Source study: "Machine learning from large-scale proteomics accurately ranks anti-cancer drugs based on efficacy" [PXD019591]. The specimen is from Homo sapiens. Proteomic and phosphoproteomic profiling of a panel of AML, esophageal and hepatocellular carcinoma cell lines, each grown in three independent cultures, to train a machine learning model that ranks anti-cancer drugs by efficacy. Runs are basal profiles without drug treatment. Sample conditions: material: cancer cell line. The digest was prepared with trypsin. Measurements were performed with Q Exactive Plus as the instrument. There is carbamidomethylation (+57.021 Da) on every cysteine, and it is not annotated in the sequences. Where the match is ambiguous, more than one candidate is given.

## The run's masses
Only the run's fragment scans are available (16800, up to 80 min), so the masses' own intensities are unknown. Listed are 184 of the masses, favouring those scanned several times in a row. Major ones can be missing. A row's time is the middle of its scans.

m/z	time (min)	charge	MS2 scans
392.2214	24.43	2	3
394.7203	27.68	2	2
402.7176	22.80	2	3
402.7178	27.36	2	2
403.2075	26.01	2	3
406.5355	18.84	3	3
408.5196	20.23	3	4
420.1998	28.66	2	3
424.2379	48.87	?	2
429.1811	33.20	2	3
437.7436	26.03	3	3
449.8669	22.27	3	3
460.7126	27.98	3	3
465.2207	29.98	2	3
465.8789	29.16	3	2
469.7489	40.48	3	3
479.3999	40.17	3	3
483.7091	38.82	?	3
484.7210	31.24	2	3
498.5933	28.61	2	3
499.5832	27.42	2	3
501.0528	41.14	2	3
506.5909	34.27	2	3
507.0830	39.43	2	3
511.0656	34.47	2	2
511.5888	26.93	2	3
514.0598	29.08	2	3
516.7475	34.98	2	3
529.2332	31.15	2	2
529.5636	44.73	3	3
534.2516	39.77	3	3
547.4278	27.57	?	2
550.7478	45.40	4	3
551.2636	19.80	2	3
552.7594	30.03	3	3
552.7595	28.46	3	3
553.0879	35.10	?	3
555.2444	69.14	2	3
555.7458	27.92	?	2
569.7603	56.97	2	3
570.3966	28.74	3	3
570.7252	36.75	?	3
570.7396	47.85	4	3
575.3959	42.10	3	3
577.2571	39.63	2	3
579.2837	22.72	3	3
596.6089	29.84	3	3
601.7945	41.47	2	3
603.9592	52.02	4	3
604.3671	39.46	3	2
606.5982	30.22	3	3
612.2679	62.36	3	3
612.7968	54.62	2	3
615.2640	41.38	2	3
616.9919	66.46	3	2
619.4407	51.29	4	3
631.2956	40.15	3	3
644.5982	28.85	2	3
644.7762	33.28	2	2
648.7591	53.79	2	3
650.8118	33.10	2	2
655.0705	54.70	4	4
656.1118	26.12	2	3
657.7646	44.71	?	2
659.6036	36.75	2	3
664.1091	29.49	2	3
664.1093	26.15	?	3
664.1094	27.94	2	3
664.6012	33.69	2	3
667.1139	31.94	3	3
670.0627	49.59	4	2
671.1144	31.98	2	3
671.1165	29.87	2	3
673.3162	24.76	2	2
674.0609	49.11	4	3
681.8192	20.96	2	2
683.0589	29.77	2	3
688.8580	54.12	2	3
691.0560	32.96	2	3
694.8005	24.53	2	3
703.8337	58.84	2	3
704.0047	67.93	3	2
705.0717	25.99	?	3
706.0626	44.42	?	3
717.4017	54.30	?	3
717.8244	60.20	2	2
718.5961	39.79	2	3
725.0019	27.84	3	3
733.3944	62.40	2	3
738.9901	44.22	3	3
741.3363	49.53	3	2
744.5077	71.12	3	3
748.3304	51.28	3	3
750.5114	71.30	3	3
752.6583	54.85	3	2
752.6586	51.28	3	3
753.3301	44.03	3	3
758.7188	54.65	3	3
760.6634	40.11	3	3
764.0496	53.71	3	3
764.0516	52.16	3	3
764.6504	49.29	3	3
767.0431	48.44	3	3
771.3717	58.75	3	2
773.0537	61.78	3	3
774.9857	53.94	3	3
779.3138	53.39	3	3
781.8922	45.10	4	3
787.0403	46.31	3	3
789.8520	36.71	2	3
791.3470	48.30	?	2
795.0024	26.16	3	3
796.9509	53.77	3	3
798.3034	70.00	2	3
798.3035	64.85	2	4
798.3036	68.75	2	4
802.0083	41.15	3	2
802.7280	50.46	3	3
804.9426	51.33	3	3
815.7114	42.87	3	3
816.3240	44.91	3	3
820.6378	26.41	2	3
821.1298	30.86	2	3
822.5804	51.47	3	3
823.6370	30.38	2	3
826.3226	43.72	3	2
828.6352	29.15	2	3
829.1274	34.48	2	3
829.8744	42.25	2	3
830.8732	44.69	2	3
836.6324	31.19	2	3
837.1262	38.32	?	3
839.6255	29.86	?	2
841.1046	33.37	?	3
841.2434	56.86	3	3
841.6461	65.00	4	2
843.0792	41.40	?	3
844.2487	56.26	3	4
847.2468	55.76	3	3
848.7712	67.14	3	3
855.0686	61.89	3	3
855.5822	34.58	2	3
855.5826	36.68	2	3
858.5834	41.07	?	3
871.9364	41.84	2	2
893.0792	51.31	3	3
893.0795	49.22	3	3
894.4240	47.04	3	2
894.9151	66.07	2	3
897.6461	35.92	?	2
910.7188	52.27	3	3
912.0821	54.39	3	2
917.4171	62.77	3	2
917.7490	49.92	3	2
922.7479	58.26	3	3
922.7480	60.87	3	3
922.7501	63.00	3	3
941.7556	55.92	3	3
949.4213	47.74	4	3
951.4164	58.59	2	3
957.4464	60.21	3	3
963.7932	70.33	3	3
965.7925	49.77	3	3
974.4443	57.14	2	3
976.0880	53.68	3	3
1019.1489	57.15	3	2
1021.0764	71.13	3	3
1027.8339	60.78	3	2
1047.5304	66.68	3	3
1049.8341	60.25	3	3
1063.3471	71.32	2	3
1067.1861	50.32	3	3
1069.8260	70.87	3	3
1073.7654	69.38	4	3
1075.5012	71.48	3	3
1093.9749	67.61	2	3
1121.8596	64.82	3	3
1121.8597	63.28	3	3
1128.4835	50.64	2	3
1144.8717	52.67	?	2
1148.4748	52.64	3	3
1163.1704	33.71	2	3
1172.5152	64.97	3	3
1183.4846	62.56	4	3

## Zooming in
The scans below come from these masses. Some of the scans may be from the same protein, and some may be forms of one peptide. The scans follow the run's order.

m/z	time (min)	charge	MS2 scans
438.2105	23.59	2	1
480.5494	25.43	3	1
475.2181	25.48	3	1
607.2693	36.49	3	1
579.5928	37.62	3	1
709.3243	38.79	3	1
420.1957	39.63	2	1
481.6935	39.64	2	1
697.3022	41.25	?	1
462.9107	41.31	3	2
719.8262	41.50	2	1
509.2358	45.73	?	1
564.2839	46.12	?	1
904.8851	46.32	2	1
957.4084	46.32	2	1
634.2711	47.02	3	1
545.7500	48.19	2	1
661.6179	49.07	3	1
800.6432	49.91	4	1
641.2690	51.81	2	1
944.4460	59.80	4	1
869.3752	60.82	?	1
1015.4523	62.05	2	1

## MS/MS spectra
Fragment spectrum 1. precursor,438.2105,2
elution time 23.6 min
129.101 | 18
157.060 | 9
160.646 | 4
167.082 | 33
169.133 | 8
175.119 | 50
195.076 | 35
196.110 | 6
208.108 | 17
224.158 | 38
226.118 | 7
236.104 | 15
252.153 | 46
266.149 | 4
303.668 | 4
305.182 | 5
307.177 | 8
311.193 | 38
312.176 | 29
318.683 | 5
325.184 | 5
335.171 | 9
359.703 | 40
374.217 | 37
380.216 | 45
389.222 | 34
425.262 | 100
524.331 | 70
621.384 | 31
Best candidate: SS[+79.9663]PVLHR
Estimated probability: 0.70
Other possibilities: S[+79.9663]SPVLHR, probability 0.25
Ion assignments (first sequence):
129.101 | 18 ?
157.060 | 9 b2-H3PO4
160.646 | 4 ?
167.082 | 33 ?
169.133 | 8 ?
175.119 | 50 y1
195.076 | 35 ?
196.110 | 6 ?
208.108 | 17 ?
224.158 | 38 ?
226.118 | 7 ?
236.104 | 15 ?
252.153 | 46 ?
266.149 | 4 ?
303.668 | 4 ?
305.182 | 5 ?
307.177 | 8 ?
311.193 | 38 y5^2+
312.176 | 29 y2
318.683 | 5 ?
325.184 | 5 ?
335.171 | 9 ?
359.703 | 40 ?
374.217 | 37 ?
380.216 | 45 ?
389.222 | 34 parent-H3PO4^2+
425.262 | 100 y3
524.331 | 70 y4
621.384 | 31 y5

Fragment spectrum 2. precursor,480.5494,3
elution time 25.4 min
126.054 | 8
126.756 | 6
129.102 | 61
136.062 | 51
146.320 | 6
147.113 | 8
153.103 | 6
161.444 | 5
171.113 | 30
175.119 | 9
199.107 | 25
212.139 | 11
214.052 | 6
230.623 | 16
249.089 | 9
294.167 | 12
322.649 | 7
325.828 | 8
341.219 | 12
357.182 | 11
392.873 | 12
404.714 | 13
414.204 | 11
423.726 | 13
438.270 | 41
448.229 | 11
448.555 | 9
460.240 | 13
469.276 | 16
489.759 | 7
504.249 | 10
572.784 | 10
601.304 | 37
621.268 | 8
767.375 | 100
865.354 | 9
Best candidate: TPTM[+15.9949]KPS[+79.9663]PSQNR
Estimated probability: 0.90
Other possibilities: none found
Ion assignments:
126.054 | 8 ?
126.756 | 6 ?
129.102 | 61 ?
136.062 | 51 ?
146.320 | 6 ?
147.113 | 8 ?
153.103 | 6 ?
161.444 | 5 ?
171.113 | 30 a2
175.119 | 9 y1
199.107 | 25 b2
212.139 | 11 ?
214.052 | 6 ?
230.623 | 16 ?
249.089 | 9 ?
294.167 | 12 ?
322.649 | 7 ?
325.828 | 8 ?
341.219 | 12 ?
357.182 | 11 ?
392.873 | 12 ?
404.714 | 13 ?
414.204 | 11 ?
423.726 | 13 ?
438.270 | 41 ?
448.229 | 11 ?
448.555 | 9 ?
460.240 | 13 ?
469.276 | 16 ?
489.759 | 7 ?
504.249 | 10 y4
572.784 | 10 ?
601.304 | 37 y5
621.268 | 8 y10^2+
767.375 | 100 y7-H3PO4
865.354 | 9 y7

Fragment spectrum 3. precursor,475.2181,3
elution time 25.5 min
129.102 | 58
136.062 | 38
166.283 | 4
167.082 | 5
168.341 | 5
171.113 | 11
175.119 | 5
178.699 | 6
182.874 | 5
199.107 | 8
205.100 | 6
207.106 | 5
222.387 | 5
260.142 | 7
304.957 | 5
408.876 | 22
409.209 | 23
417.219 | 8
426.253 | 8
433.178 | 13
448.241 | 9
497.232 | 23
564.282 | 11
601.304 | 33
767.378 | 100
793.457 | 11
Relative to scan 2, the neutral mass is about 15.99 Da lighter. Recurring here: that scan's b2, y1 and y5.
Best candidate: TPTMKPS[+79.9663]PSQNR
Estimated probability: 0.99
Other possibilities: none found
Ion assignments:
129.102 | 58 ?
136.062 | 38 ?
166.283 | 4 ?
167.082 | 5 ?
168.341 | 5 ?
171.113 | 11 a2
175.119 | 5 y1
178.699 | 6 ?
182.874 | 5 ?
199.107 | 8 b2
205.100 | 6 ?
207.106 | 5 ?
222.387 | 5 ?
260.142 | 7 internal-MK
304.957 | 5 ?
408.876 | 22 ?
409.209 | 23 ?
417.219 | 8 y3
426.253 | 8 ?
433.178 | 13 y7^2+
448.241 | 9 y8-H3PO4^2+
497.232 | 23 y8^2+
564.282 | 11 y10-H3PO4^2+
601.304 | 33 y5
767.378 | 100 y7-H3PO4
793.457 | 11 ?

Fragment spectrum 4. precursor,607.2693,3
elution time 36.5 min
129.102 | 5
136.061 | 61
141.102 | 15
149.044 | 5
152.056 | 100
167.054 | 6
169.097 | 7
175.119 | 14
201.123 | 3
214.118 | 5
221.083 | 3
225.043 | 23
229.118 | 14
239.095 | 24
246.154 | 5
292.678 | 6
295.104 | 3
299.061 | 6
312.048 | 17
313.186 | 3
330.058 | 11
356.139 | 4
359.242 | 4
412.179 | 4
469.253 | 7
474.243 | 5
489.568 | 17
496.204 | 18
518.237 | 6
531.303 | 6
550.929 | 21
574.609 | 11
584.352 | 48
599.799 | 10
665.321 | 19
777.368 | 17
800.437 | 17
Best candidate: APSHMSSSHS[+79.9663]FPQLAR
Estimated probability: 0.99
Other possibilities: none found
Ion assignments:
129.102 | 5 ?
136.061 | 61 ?
141.102 | 15 a2
149.044 | 5 ?
152.056 | 100 ?
167.054 | 6 ?
169.097 | 7 b2
175.119 | 14 y1
201.123 | 3 ?
214.118 | 5 ?
221.083 | 3 ?
225.043 | 23 ?
229.118 | 14 ?
239.095 | 24 ?
246.154 | 5 y2
292.678 | 6 y5^2+
295.104 | 3 ?
299.061 | 6 ?
312.048 | 17 ?
313.186 | 3 internal-QLA
330.058 | 11 ?
356.139 | 4 internal-SHM
359.242 | 4 y3
412.179 | 4 ?
469.253 | 7 y8-H3PO4^2+
474.243 | 5 ?
489.568 | 17 ?
496.204 | 18 b10-H3PO4^2+
518.237 | 6 y8^2+
531.303 | 6 ?
550.929 | 21 ?
574.609 | 11 parent-H3PO4^3+
584.352 | 48 y5
599.799 | 10 y11-H3PO4^2+
665.321 | 19 y12-H3PO4^2+
777.368 | 17 y14-H3PO4^2+
800.437 | 17 y7-H3PO4

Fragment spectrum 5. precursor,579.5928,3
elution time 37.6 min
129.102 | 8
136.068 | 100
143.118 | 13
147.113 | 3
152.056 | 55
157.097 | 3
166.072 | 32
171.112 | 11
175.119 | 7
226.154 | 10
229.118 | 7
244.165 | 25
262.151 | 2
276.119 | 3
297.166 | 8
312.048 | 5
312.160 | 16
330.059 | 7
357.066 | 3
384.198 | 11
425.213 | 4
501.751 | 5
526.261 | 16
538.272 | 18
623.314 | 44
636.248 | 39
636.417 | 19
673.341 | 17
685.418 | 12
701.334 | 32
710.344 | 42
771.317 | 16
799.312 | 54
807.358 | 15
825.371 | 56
Best candidate: RASS[+79.9663]PGYIDSPTYSR
Estimated probability: 0.65
Other possibilities: RAS[+79.9663]SPGYIDSPTYSR, probability 0.30
Ion assignments (first sequence):
129.102 | 8 ?
136.068 | 100 ?
143.118 | 13 ?
147.113 | 3 ?
152.056 | 55 ?
157.097 | 3 ?
166.072 | 32 ?
171.112 | 11 ?
175.119 | 7 y1
226.154 | 10 ?
229.118 | 7 internal-ID
244.165 | 25 ?
262.151 | 2 y2
276.119 | 3 ?
297.166 | 8 b3-H2O
312.048 | 5 ?
312.160 | 16 y5^2+
330.059 | 7 ?
357.066 | 3 ?
384.198 | 11 b4-H3PO4
425.213 | 4 y3
501.751 | 5 ?
526.261 | 16 y4
538.272 | 18 b6-H3PO4
623.314 | 44 y5
636.248 | 39 b6
636.417 | 19 ?
673.341 | 17 ?
685.418 | 12 ?
701.334 | 32 b7-H3PO4
710.344 | 42 y6
771.317 | 16 a7
799.312 | 54 b7
807.358 | 15 y7-H2O
825.371 | 56 y7

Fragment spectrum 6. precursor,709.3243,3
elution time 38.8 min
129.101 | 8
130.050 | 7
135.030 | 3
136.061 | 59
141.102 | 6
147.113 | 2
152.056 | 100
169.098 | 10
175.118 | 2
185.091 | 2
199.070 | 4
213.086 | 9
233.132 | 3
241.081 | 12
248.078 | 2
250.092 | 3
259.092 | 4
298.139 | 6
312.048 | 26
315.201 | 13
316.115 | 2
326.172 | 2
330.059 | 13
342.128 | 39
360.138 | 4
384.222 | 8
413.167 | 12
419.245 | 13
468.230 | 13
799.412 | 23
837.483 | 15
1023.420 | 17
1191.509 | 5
Best candidate: no reliable match

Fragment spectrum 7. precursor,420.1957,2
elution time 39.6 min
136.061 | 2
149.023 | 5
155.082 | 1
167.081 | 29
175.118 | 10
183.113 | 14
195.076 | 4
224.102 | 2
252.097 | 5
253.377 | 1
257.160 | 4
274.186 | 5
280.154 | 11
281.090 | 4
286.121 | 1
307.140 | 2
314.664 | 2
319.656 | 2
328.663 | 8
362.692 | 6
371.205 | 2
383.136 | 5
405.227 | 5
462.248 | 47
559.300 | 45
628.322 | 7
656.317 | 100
Best candidate: LS[+79.9663]PGMVR
Estimated probability: 0.99
Other possibilities: none found
Ion assignments:
136.061 | 2 ?
149.023 | 5 ?
155.082 | 1 internal-PG
167.081 | 29 ?
175.118 | 10 y1
183.113 | 14 b2-H3PO4
195.076 | 4 ?
224.102 | 2 ?
252.097 | 5 ?
253.377 | 1 ?
257.160 | 4 y2-NH3
274.186 | 5 y2
280.154 | 11 y5^2+
281.090 | 4 b2
286.121 | 1 internal-PGM
307.140 | 2 ?
314.664 | 2 y6-H3PO4^2+
319.656 | 2 ?
328.663 | 8 ?
362.692 | 6 ?
371.205 | 2 parent-H3PO4^2+
383.136 | 5 ?
405.227 | 5 y3
462.248 | 47 y4
559.300 | 45 y5
628.322 | 7 y6-H3PO4
656.317 | 100 ?

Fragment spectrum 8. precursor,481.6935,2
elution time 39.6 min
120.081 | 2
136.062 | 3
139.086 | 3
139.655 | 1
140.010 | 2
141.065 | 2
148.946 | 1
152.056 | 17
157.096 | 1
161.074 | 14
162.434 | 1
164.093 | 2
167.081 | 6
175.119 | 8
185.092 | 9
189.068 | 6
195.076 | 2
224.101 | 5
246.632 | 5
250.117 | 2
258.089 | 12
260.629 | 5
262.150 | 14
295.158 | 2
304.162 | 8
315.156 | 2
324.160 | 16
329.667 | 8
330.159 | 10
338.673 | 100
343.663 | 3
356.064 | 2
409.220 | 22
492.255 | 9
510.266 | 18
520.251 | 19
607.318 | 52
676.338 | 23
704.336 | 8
Best candidate: GMS[+79.9663]PTFSR
Estimated probability: 0.99
Other possibilities: none found
Ion assignments:
120.081 | 2 F immonium
136.062 | 3 ?
139.086 | 3 ?
139.655 | 1 ?
140.010 | 2 ?
141.065 | 2 ?
148.946 | 1 ?
152.056 | 17 ?
157.096 | 1 ?
161.074 | 14 a2
162.434 | 1 ?
164.093 | 2 ?
167.081 | 6 ?
175.119 | 8 y1
185.092 | 9 ?
189.068 | 6 b2
195.076 | 2 ?
224.101 | 5 ?
246.632 | 5 y4-H2O^2+
250.117 | 2 ?
258.089 | 12 b3-H3PO4
260.629 | 5 ?
262.150 | 14 y2
295.158 | 2 y5-H2O^2+
304.162 | 8 y5^2+
315.156 | 2 ?
324.160 | 16 ?
329.667 | 8 ?
330.159 | 10 ?
338.673 | 100 y6-H3PO4^2+
343.663 | 3 ?
356.064 | 2 b3
409.220 | 22 y3
492.255 | 9 y4-H2O
510.266 | 18 y4
520.251 | 19 ?
607.318 | 52 y5
676.338 | 23 y6-H3PO4
704.336 | 8 ?

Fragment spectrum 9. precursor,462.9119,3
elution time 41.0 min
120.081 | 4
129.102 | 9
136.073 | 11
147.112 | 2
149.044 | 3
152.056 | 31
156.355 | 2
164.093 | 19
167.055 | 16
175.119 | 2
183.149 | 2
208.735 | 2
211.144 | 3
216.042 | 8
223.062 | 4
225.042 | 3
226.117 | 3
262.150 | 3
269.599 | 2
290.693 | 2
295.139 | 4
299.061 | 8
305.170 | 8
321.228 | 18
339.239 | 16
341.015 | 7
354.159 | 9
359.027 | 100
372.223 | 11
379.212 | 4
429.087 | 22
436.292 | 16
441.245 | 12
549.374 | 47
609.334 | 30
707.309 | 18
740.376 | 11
Best candidate: KPIPIMPAS[+79.9663]PQK
Estimated probability: 0.99
Other possibilities: none found
Ion assignments:
120.081 | 4 ?
129.102 | 9 y1-H2O
136.073 | 11 ?
147.112 | 2 y1
149.044 | 3 ?
152.056 | 31 ?
156.355 | 2 ?
164.093 | 19 ?
167.055 | 16 ?
175.119 | 2 ?
183.149 | 2 internal-PI-CO
208.735 | 2 ?
211.144 | 3 internal-PI
216.042 | 8 ?
223.062 | 4 ?
225.042 | 3 ?
226.117 | 3 internal-PQ
262.150 | 3 ?
269.599 | 2 ?
290.693 | 2 ?
295.139 | 4 ?
299.061 | 8 ?
305.170 | 8 y6-H3PO4^2+
321.228 | 18 b3-H2O
339.239 | 16 b3
341.015 | 7 ?
354.159 | 9 y6^2+
359.027 | 100 ?
372.223 | 11 y3
379.212 | 4 ?
429.087 | 22 ?
436.292 | 16 b4
441.245 | 12 y4-H3PO4
549.374 | 47 b5
609.334 | 30 y6-H3PO4
707.309 | 18 y6
740.376 | 11 y7-H3PO4

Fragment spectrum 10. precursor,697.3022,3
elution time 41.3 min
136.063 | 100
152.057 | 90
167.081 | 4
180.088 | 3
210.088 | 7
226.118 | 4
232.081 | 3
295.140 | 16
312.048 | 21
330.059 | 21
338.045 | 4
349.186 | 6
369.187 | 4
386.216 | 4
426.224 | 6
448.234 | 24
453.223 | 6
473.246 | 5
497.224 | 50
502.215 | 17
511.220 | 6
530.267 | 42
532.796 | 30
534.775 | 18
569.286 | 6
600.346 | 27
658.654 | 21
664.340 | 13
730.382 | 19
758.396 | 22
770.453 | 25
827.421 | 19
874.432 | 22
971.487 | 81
Best candidate: RTS[+79.9663]ETSIS[+79.9663]PPGSSIGSPNR
Estimated probability: 0.30
Other possibilities: RTSETS[+79.9663]IS[+79.9663]PPGSSIGSPNR, probability 0.20; RTSET[+79.9663]SIS[+79.9663]PPGSSIGSPNR, probability 0.20; RT[+79.9663]SETSIS[+79.9663]PPGSSIGSPNR, probability 0.15
Ion assignments (first sequence):
136.063 | 100 ?
152.057 | 90 ?
167.081 | 4 ?
180.088 | 3 ?
210.088 | 7 ?
226.118 | 4 ?
232.081 | 3 ?
295.140 | 16 ?
312.048 | 21 ?
330.059 | 21 ?
338.045 | 4 ?
349.186 | 6 ?
369.187 | 4 y3-NH3
386.216 | 4 y3
426.224 | 6 ?
448.234 | 24 ?
453.223 | 6 ?
473.246 | 5 y4
497.224 | 50 ?
502.215 | 17 ?
511.220 | 6 b9-H3PO4^2+
530.267 | 42 y5
532.796 | 30 ?
534.775 | 18 y11^2+
569.286 | 6 y12-H3PO4^2+
600.346 | 27 ?
658.654 | 21 ?
664.340 | 13 ?
730.382 | 19 y7
758.396 | 22 ?
770.453 | 25 ?
827.421 | 19 ?
874.432 | 22 y9
971.487 | 81 y10

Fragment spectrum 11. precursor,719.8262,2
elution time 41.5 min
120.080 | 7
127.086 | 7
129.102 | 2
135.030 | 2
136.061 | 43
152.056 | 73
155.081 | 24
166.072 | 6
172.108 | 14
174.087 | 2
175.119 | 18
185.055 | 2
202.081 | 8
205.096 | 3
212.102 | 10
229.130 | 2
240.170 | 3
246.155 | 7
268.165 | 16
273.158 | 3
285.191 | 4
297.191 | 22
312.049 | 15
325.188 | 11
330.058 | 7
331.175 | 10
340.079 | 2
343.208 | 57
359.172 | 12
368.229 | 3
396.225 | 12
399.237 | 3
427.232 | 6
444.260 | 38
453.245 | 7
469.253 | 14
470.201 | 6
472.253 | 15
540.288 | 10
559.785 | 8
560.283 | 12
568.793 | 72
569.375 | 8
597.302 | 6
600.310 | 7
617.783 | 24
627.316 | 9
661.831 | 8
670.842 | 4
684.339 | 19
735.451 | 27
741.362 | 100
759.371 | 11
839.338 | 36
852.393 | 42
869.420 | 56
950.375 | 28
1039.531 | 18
Best candidate: FGPGLQGGSAGS[+79.9663]PAR
Estimated probability: 0.99
Other possibilities: none found
Ion assignments:
120.080 | 7 F immonium
127.086 | 7 internal-GP-CO
129.102 | 2 ?
135.030 | 2 ?
136.061 | 43 ?
152.056 | 73 ?
155.081 | 24 internal-GP
166.072 | 6 ?
172.108 | 14 ?
174.087 | 2 ?
175.119 | 18 y1
185.055 | 2 ?
202.081 | 8 internal-GGS
205.096 | 3 b2
212.102 | 10 internal-GPG
229.130 | 2 y2-NH3
240.170 | 3 ?
246.155 | 7 y2
268.165 | 16 internal-PGL
273.158 | 3 ?
285.191 | 4 ?
297.191 | 22 ?
312.049 | 15 ?
325.188 | 11 internal-GPGL
330.058 | 7 ?
331.175 | 10 a4
340.079 | 2 ?
343.208 | 57 y3
359.172 | 12 b4
368.229 | 3 ?
396.225 | 12 internal-PGLQ
399.237 | 3 ?
427.232 | 6 ?
444.260 | 38 a5
453.245 | 7 internal-PGLQG
469.253 | 14 y5-H3PO4
470.201 | 6 ?
472.253 | 15 b5
540.288 | 10 y6-H3PO4
559.785 | 8 ?
560.283 | 12 ?
568.793 | 72 y13-H3PO4^2+
569.375 | 8 ?
597.302 | 6 y14-H3PO4^2+
600.310 | 7 b6
617.783 | 24 y13^2+
627.316 | 9 y7-H3PO4
661.831 | 8 ?
670.842 | 4 parent-H3PO4^2+
684.339 | 19 y8-H3PO4
735.451 | 27 ?
741.362 | 100 y9-H3PO4
759.371 | 11 ?
839.338 | 36 y9
852.393 | 42 ?
869.420 | 56 y10-H3PO4
950.375 | 28 y10-NH3
1039.531 | 18 y12-H3PO4

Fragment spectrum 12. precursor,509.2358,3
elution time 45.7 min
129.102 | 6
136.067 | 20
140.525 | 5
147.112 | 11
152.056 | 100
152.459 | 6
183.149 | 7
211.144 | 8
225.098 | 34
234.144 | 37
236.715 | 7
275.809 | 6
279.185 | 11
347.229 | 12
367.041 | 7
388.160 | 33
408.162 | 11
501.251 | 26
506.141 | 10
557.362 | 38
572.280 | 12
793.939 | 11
Best candidate: SHYLADS[+79.9663]DPLISK
Estimated probability: 0.99
Other possibilities: none found
Ion assignments:
129.102 | 6 y1-H2O
136.067 | 20 ?
140.525 | 5 ?
147.112 | 11 y1
152.056 | 100 ?
152.459 | 6 ?
183.149 | 7 internal-PL-CO
211.144 | 8 internal-PL
225.098 | 34 b2
234.144 | 37 y2
236.715 | 7 ?
275.809 | 6 ?
279.185 | 11 y5^2+
347.229 | 12 y3
367.041 | 7 ?
388.160 | 33 b3
408.162 | 11 ?
501.251 | 26 ?
506.141 | 10 ?
557.362 | 38 y5
572.280 | 12 b5
793.939 | 11 ?

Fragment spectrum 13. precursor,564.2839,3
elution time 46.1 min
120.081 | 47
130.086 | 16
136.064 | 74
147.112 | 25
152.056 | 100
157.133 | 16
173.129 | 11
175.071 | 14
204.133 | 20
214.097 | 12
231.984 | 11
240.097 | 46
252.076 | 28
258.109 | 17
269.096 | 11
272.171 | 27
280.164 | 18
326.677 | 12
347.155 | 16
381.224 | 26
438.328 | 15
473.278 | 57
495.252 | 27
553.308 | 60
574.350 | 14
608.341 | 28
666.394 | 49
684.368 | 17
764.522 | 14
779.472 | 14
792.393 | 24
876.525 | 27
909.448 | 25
Best candidate: SSTAISTS[+79.9663]PLLTAPHK
Estimated probability: 0.95
Other possibilities: none found
Ion assignments:
120.081 | 47 ?
130.086 | 16 y1-NH3
136.064 | 74 ?
147.112 | 25 y1
152.056 | 100 ?
157.133 | 16 ?
173.129 | 11 ?
175.071 | 14 b2
204.133 | 20 ?
214.097 | 12 ?
231.984 | 11 ?
240.097 | 46 ?
252.076 | 28 ?
258.109 | 17 b3-H2O
269.096 | 11 ?
272.171 | 27 ?
280.164 | 18 ?
326.677 | 12 ?
347.155 | 16 b4
381.224 | 26 y3
438.328 | 15 ?
473.278 | 57 y9-H3PO4^2+
495.252 | 27 ?
553.308 | 60 y5
574.350 | 14 ?
608.341 | 28 ?
666.394 | 49 y6
684.368 | 17 ?
764.522 | 14 ?
779.472 | 14 y7
792.393 | 24 ?
876.525 | 27 y8
909.448 | 25 ?

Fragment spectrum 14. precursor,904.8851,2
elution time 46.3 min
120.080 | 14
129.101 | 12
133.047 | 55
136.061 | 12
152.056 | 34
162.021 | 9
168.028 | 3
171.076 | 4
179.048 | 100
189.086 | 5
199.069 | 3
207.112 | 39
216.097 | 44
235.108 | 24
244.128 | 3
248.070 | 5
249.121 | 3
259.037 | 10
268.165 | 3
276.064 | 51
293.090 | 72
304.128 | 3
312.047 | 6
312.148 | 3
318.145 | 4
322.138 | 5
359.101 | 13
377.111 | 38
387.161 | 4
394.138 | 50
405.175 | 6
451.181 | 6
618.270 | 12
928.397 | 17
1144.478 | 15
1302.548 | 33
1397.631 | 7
Best candidate: SFSTFDKDTDSAITNC
Estimated probability: 0.99
Other possibilities: none found
Ion assignments:
120.080 | 14 F immonium
129.101 | 12 ?
133.047 | 55 ?
136.061 | 12 ?
152.056 | 34 ?
162.021 | 9 ?
168.028 | 3 ?
171.076 | 4 internal-ST-H2O
179.048 | 100 y1
189.086 | 5 internal-ST
199.069 | 3 ?
207.112 | 39 a2
216.097 | 44 internal-TN
235.108 | 24 b2
244.128 | 3 internal-DK
248.070 | 5 ?
249.121 | 3 internal-TF
259.037 | 10 ?
268.165 | 3 ?
276.064 | 51 y2-NH3
293.090 | 72 y2
304.128 | 3 b3-H2O
312.047 | 6 ?
312.148 | 3 ?
318.145 | 4 ?
322.138 | 5 b3
359.101 | 13 ?
377.111 | 38 y3-NH3
387.161 | 4 ?
394.138 | 50 y3
405.175 | 6 b4-H2O
451.181 | 6 internal-STFD
618.270 | 12 ?
928.397 | 17 b8
1144.478 | 15 b10
1302.548 | 33 b12
1397.631 | 7 b13-H2O

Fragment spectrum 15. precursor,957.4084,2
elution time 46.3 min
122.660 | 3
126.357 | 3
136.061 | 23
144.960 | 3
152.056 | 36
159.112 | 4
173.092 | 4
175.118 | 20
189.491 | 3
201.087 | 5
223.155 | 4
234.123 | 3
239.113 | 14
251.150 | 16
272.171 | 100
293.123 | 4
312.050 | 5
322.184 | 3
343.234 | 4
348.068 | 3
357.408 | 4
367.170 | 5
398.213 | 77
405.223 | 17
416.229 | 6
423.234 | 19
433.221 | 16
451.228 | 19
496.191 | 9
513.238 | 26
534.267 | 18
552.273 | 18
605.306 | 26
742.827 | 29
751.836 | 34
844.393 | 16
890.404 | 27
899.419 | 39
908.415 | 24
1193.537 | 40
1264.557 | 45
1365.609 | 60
Best candidate: EALHTAGYEMSLN[+0.9840]GS[+79.9663]PR
Estimated probability: 0.65
Other possibilities: none found
Ion assignments:
122.660 | 3 ?
126.357 | 3 ?
136.061 | 23 ?
144.960 | 3 ?
152.056 | 36 ?
159.112 | 4 ?
173.092 | 4 a2
175.118 | 20 y1
189.491 | 3 ?
201.087 | 5 b2
223.155 | 4 internal-LH-CO
234.123 | 3 ?
239.113 | 14 internal-HT
251.150 | 16 internal-LH
272.171 | 100 y2
293.123 | 4 ?
312.050 | 5 ?
322.184 | 3 internal-ALH
343.234 | 4 ?
348.068 | 3 ?
357.408 | 4 ?
367.170 | 5 internal-HTAG
398.213 | 77 y4-H3PO4
405.223 | 17 ?
416.229 | 6 ?
423.234 | 19 a4
433.221 | 16 b4-H2O
451.228 | 19 b4
496.191 | 9 y4
513.238 | 26 y5-H3PO4
534.267 | 18 b5-H2O
552.273 | 18 b5
605.306 | 26 b6-H2O
742.827 | 29 ?
751.836 | 34 y14-H3PO4^2+
844.393 | 16 y8-H3PO4
890.404 | 27 ?
899.419 | 39 ?
908.415 | 24 parent-H3PO4^2+
1193.537 | 40 ?
1264.557 | 45 y12-H3PO4
1365.609 | 60 y13-H3PO4

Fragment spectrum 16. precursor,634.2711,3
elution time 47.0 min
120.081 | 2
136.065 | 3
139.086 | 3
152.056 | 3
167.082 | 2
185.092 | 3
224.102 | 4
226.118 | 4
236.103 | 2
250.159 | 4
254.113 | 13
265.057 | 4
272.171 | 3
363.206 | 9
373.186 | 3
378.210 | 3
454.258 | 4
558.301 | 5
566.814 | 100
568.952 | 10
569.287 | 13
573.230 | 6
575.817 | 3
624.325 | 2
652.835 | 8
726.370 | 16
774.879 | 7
Best candidate: S[+79.9663]PSFGDPQLS[+79.9663]PEARPR
Estimated probability: 0.80
Other possibilities: SPS[+79.9663]FGDPQLS[+79.9663]PEARPR, probability 0.15
Ion assignments (first sequence):
120.081 | 2 F immonium
136.065 | 3 ?
139.086 | 3 ?
152.056 | 3 ?
167.082 | 2 b2-H3PO4
185.092 | 3 internal-PS
224.102 | 4 ?
226.118 | 4 internal-PQ
236.103 | 2 ?
250.159 | 4 y4^2+
254.113 | 13 b3-H3PO4
265.057 | 4 b2
272.171 | 3 y2
363.206 | 9 y6^2+
373.186 | 3 ?
378.210 | 3 ?
454.258 | 4 y8-H3PO4^2+
558.301 | 5 ?
566.814 | 100 y10-H3PO4^2+
568.952 | 10 ?
569.287 | 13 ?
573.230 | 6 b6-H3PO4
575.817 | 3 ?
624.325 | 2 y11-H3PO4^2+
652.835 | 8 y12-H3PO4^2+
726.370 | 16 y13-H3PO4^2+
774.879 | 7 ?

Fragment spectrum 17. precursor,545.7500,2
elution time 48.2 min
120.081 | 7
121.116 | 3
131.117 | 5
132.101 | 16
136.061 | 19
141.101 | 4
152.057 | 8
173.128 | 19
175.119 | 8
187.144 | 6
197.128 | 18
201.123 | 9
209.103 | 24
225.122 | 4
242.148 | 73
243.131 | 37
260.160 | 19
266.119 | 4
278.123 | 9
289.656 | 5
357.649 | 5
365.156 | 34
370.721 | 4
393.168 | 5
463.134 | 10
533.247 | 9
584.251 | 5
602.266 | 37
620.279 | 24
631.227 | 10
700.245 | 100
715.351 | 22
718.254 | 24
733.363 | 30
Best candidate: AHSS[+79.9663]PASLQL
Estimated probability: 0.55
Other possibilities: AHS[+79.9663]SPASLQL, probability 0.40
Ion assignments (first sequence):
120.081 | 7 ?
121.116 | 3 ?
131.117 | 5 ?
132.101 | 16 y1
136.061 | 19 ?
141.101 | 4 ?
152.057 | 8 ?
173.128 | 19 internal-SL-CO
175.119 | 8 ?
187.144 | 6 ?
197.128 | 18 ?
201.123 | 9 internal-SL
209.103 | 24 b2
225.122 | 4 ?
242.148 | 73 y2-H2O
243.131 | 37 y2-NH3
260.160 | 19 y2
266.119 | 4 ?
278.123 | 9 b3-H2O
289.656 | 5 ?
357.649 | 5 ?
365.156 | 34 b4-H3PO4
370.721 | 4 ?
393.168 | 5 ?
463.134 | 10 b4
533.247 | 9 b6-H3PO4
584.251 | 5 ?
602.266 | 37 ?
620.279 | 24 b7-H3PO4
631.227 | 10 b6
700.245 | 100 b7-H2O
715.351 | 22 ?
718.254 | 24 b7
733.363 | 30 b8-H3PO4

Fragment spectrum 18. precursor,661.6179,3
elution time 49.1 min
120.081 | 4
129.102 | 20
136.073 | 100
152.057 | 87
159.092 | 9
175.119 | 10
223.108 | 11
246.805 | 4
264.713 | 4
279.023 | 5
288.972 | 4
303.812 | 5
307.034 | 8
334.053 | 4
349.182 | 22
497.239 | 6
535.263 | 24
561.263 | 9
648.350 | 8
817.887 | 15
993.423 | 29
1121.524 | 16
Best candidate: YSS[+79.9663]TETLKDDDLWSSR
Estimated probability: 0.45
Other possibilities: YSST[+79.9663]ETLKDDDLWSSR, probability 0.30; YSSTET[+79.9663]LKDDDLWSSR, probability 0.10
Ion assignments (first sequence):
120.081 | 4 ?
129.102 | 20 ?
136.073 | 100 Y immonium
152.057 | 87 ?
159.092 | 9 W immonium
175.119 | 10 y1
223.108 | 11 a2
246.805 | 4 ?
264.713 | 4 ?
279.023 | 5 ?
288.972 | 4 ?
303.812 | 5 ?
307.034 | 8 ?
334.053 | 4 ?
349.182 | 22 y3
497.239 | 6 ?
535.263 | 24 y4
561.263 | 9 y9^2+
648.350 | 8 y5
817.887 | 15 y14-H3PO4^2+
993.423 | 29 y8
1121.524 | 16 y9

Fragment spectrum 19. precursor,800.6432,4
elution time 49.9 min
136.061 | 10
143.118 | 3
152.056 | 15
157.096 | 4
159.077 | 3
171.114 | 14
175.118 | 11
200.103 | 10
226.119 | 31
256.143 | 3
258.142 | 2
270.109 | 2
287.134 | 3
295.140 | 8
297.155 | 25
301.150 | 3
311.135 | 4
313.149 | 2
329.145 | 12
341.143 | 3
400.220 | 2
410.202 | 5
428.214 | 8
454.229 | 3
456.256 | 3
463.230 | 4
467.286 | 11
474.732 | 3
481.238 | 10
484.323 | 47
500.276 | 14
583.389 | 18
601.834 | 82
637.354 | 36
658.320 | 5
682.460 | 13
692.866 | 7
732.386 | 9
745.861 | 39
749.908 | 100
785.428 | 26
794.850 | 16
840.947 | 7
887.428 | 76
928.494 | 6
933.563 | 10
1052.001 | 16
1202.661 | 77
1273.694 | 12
Best candidate: VASGPSPGEGIS[+79.9663]PQSAQAPQAPGDNHVVPVLR
Estimated probability: 0.50
Other possibilities: VASGPS[+79.9663]PGEGISPQSAQAPQAPGDNHVVPVLR, probability 0.30; VAS[+79.9663]GPSPGEGISPQSAQAPQAPGDNHVVPVLR, probability 0.05
Ion assignments (first sequence):
136.061 | 10 ?
143.118 | 3 a2
152.056 | 15 ?
157.096 | 4 ?
159.077 | 3 internal-AS
171.114 | 14 b2
175.118 | 11 y1
200.103 | 10 internal-AQ
226.119 | 31 internal-PQ
256.143 | 3 ?
258.142 | 2 b3
270.109 | 2 internal-PGD
287.134 | 3 internal-QSA
295.140 | 8 internal-PQS-H2O
297.155 | 25 b4-H2O
301.150 | 3 ?
311.135 | 4 ?
313.149 | 2 internal-PQS
329.145 | 12 internal-SGPS
341.143 | 3 internal-PGEG
400.220 | 2 ?
410.202 | 5 ?
428.214 | 8 ?
454.229 | 3 internal-PGEGI
456.256 | 3 ?
463.230 | 4 ?
467.286 | 11 y8^2+
474.732 | 3 ?
481.238 | 10 b6-H2O
484.323 | 47 y4
500.276 | 14 y14^3+
583.389 | 18 y5
601.834 | 82 y11^2+
637.354 | 36 y12^2+
658.320 | 5 ?
682.460 | 13 y6
692.866 | 7 y13-NH3^2+
732.386 | 9 ?
745.861 | 39 ?
749.908 | 100 y14^2+
785.428 | 26 y15^2+
794.850 | 16 ?
840.947 | 7 y16-NH3^2+
887.428 | 76 ?
928.494 | 6 y18^2+
933.563 | 10 y8
1052.001 | 16 ?
1202.661 | 77 y11
1273.694 | 12 y12

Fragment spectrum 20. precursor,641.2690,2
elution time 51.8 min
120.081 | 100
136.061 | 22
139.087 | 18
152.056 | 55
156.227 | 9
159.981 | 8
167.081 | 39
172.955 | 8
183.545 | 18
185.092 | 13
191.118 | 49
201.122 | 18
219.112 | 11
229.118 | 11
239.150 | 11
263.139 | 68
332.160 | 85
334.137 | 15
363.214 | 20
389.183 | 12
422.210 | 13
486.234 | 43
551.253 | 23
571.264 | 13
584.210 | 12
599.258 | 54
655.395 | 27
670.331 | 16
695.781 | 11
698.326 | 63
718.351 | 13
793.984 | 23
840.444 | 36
Best candidate: FADQHVPGS[+79.9663]PF
Estimated probability: 0.99
Other possibilities: none found
Ion assignments:
120.081 | 100 F immonium
136.061 | 22 ?
139.087 | 18 ?
152.056 | 55 ?
156.227 | 9 ?
159.981 | 8 ?
167.081 | 39 ?
172.955 | 8 ?
183.545 | 18 ?
185.092 | 13 ?
191.118 | 49 a2
201.122 | 18 ?
219.112 | 11 b2
229.118 | 11 ?
239.150 | 11 ?
263.139 | 68 y2
332.160 | 85 y3-H3PO4
334.137 | 15 b3
363.214 | 20 ?
389.183 | 12 y4-H3PO4
422.210 | 13 ?
486.234 | 43 y5-H3PO4
551.253 | 23 ?
571.264 | 13 a5
584.210 | 12 y5
599.258 | 54 b5
655.395 | 27 ?
670.331 | 16 a6
695.781 | 11 ?
698.326 | 63 b6
718.351 | 13 ?
793.984 | 23 ?
840.444 | 36 ?

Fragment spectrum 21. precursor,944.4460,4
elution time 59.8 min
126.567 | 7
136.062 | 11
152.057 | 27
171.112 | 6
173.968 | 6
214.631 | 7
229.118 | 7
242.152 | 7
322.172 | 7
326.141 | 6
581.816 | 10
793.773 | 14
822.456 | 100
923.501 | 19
Best candidate: unassigned

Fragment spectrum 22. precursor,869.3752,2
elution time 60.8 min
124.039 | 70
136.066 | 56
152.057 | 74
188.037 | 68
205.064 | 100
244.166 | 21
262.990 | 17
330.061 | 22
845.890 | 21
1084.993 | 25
Best candidate: GM[+15.9949]YDGPVFDLTTT[+79.9663]PK
Estimated probability: 0.30
Other possibilities: GM[+15.9949]YDGPVFDLT[+79.9663]TTPK, probability 0.10; GM[+15.9949]YDGPVFDLTT[+79.9663]TPK, probability 0.10; GM[+15.9949]Y[+79.9663]DGPVFDLTTTPK, probability 0.05
Ion assignments (first sequence):
124.039 | 70 ?
136.066 | 56 ?
152.057 | 74 ?
188.037 | 68 ?
205.064 | 100 b2
244.166 | 21 y2
262.990 | 17 ?
330.061 | 22 ?
845.890 | 21 ?
1084.993 | 25 ?

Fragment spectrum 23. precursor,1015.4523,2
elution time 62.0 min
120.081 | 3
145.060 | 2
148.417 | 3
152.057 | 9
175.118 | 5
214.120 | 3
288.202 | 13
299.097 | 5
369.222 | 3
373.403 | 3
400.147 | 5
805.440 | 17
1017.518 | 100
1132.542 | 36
Best candidate: GS[+79.9663]GDTSSLIDPDTSLSELR
Estimated probability: 0.25
Other possibilities: GSGDTSS[+79.9663]LIDPDTSLSELR, probability 0.25; GSGDT[+79.9663]SSLIDPDTSLSELR, probability 0.25; GSGDTS[+79.9663]SLIDPDTSLSELR, probability 0.15
Ion assignments (first sequence):
120.081 | 3 ?
145.060 | 2 ?
148.417 | 3 ?
152.057 | 9 ?
175.118 | 5 y1
214.120 | 3 ?
288.202 | 13 y2
299.097 | 5 b4-H3PO4
369.222 | 3 ?
373.403 | 3 ?
400.147 | 5 b5-H3PO4
805.440 | 17 y7
1017.518 | 100 y9
1132.542 | 36 y10

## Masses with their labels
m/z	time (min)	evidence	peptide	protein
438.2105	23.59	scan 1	SS[+79.9663]PVLHR (site uncertain)	DBN1
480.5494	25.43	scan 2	TPTM[+15.9949]KPS[+79.9663]PSQNR	SPEG
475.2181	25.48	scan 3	TPTMKPS[+79.9663]PSQNR	SPEG
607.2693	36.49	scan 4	APSHMSSSHS[+79.9663]FPQLAR	AMOTL2
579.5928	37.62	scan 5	RASS[+79.9663]PGYIDSPTYSR (site uncertain)	ABLIM3
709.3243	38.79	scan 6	not assigned	-
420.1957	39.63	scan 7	LS[+79.9663]PGMVR	FLNA
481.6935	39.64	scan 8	GMS[+79.9663]PTFSR	ABLIM3
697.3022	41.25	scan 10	RTS[+79.9663]ETSIS[+79.9663]PPGSSIGSPNR (site uncertain)	ABLIM3
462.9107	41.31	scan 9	KPIPIMPAS[+79.9663]PQK	DNM1L
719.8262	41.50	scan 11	FGPGLQGGSAGS[+79.9663]PAR	FLNA
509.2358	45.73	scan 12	SHYLADS[+79.9663]DPLISK	ABLIM3
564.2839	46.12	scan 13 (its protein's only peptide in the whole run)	SSTAISTS[+79.9663]PLLTAPHK	CREB3L1 (rests on one peptide)
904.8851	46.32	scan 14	SFSTFDKDTDSAITNC	TNC
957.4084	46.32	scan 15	EALHTAGYEMSLN[+0.9840]GS[+79.9663]PR (uncertain)	ABLIM3, if the peptide is right
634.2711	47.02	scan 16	S[+79.9663]PSFGDPQLS[+79.9663]PEARPR (site uncertain)	a variant or close relative of SVIL
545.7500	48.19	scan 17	AHSS[+79.9663]PASLQL (site uncertain)	YAP1
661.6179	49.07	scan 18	YSS[+79.9663]TETLKDDDLWSSR (site uncertain)	ARHGEF17
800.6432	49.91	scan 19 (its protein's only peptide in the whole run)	VASGPSPGEGIS[+79.9663]PQSAQAPQAPGDNHVVPVLR (site uncertain)	MVP (rests on one peptide)
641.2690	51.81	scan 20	FADQHVPGS[+79.9663]PF	FLNA
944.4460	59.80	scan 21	not assigned	-
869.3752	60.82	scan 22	GM[+15.9949]YDGPVFDLTTT[+79.9663]PK (only a guess)	DPYSL3 (or a close relative), if the peptide is right
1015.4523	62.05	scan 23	GS[+79.9663]GDTSSLIDPDTSLSELR (site uncertain)	LRRFIP2

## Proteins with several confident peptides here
- Scans 5, 8, 10 and 12: 4 peptides of Actin-binding LIM protein 3 (ABLIM3, O94929). These scans cover residues 275-293, 370-384, 386-393 and 570-582 of its 683 residues. Scan 15 may belong here too.
- Scans 7, 11 and 20: 3 peptides of Filamin-A (FLNA, P21333). These scans cover residues 1073-1087, 1458-1464 and 2120-2130 of its 2647 residues.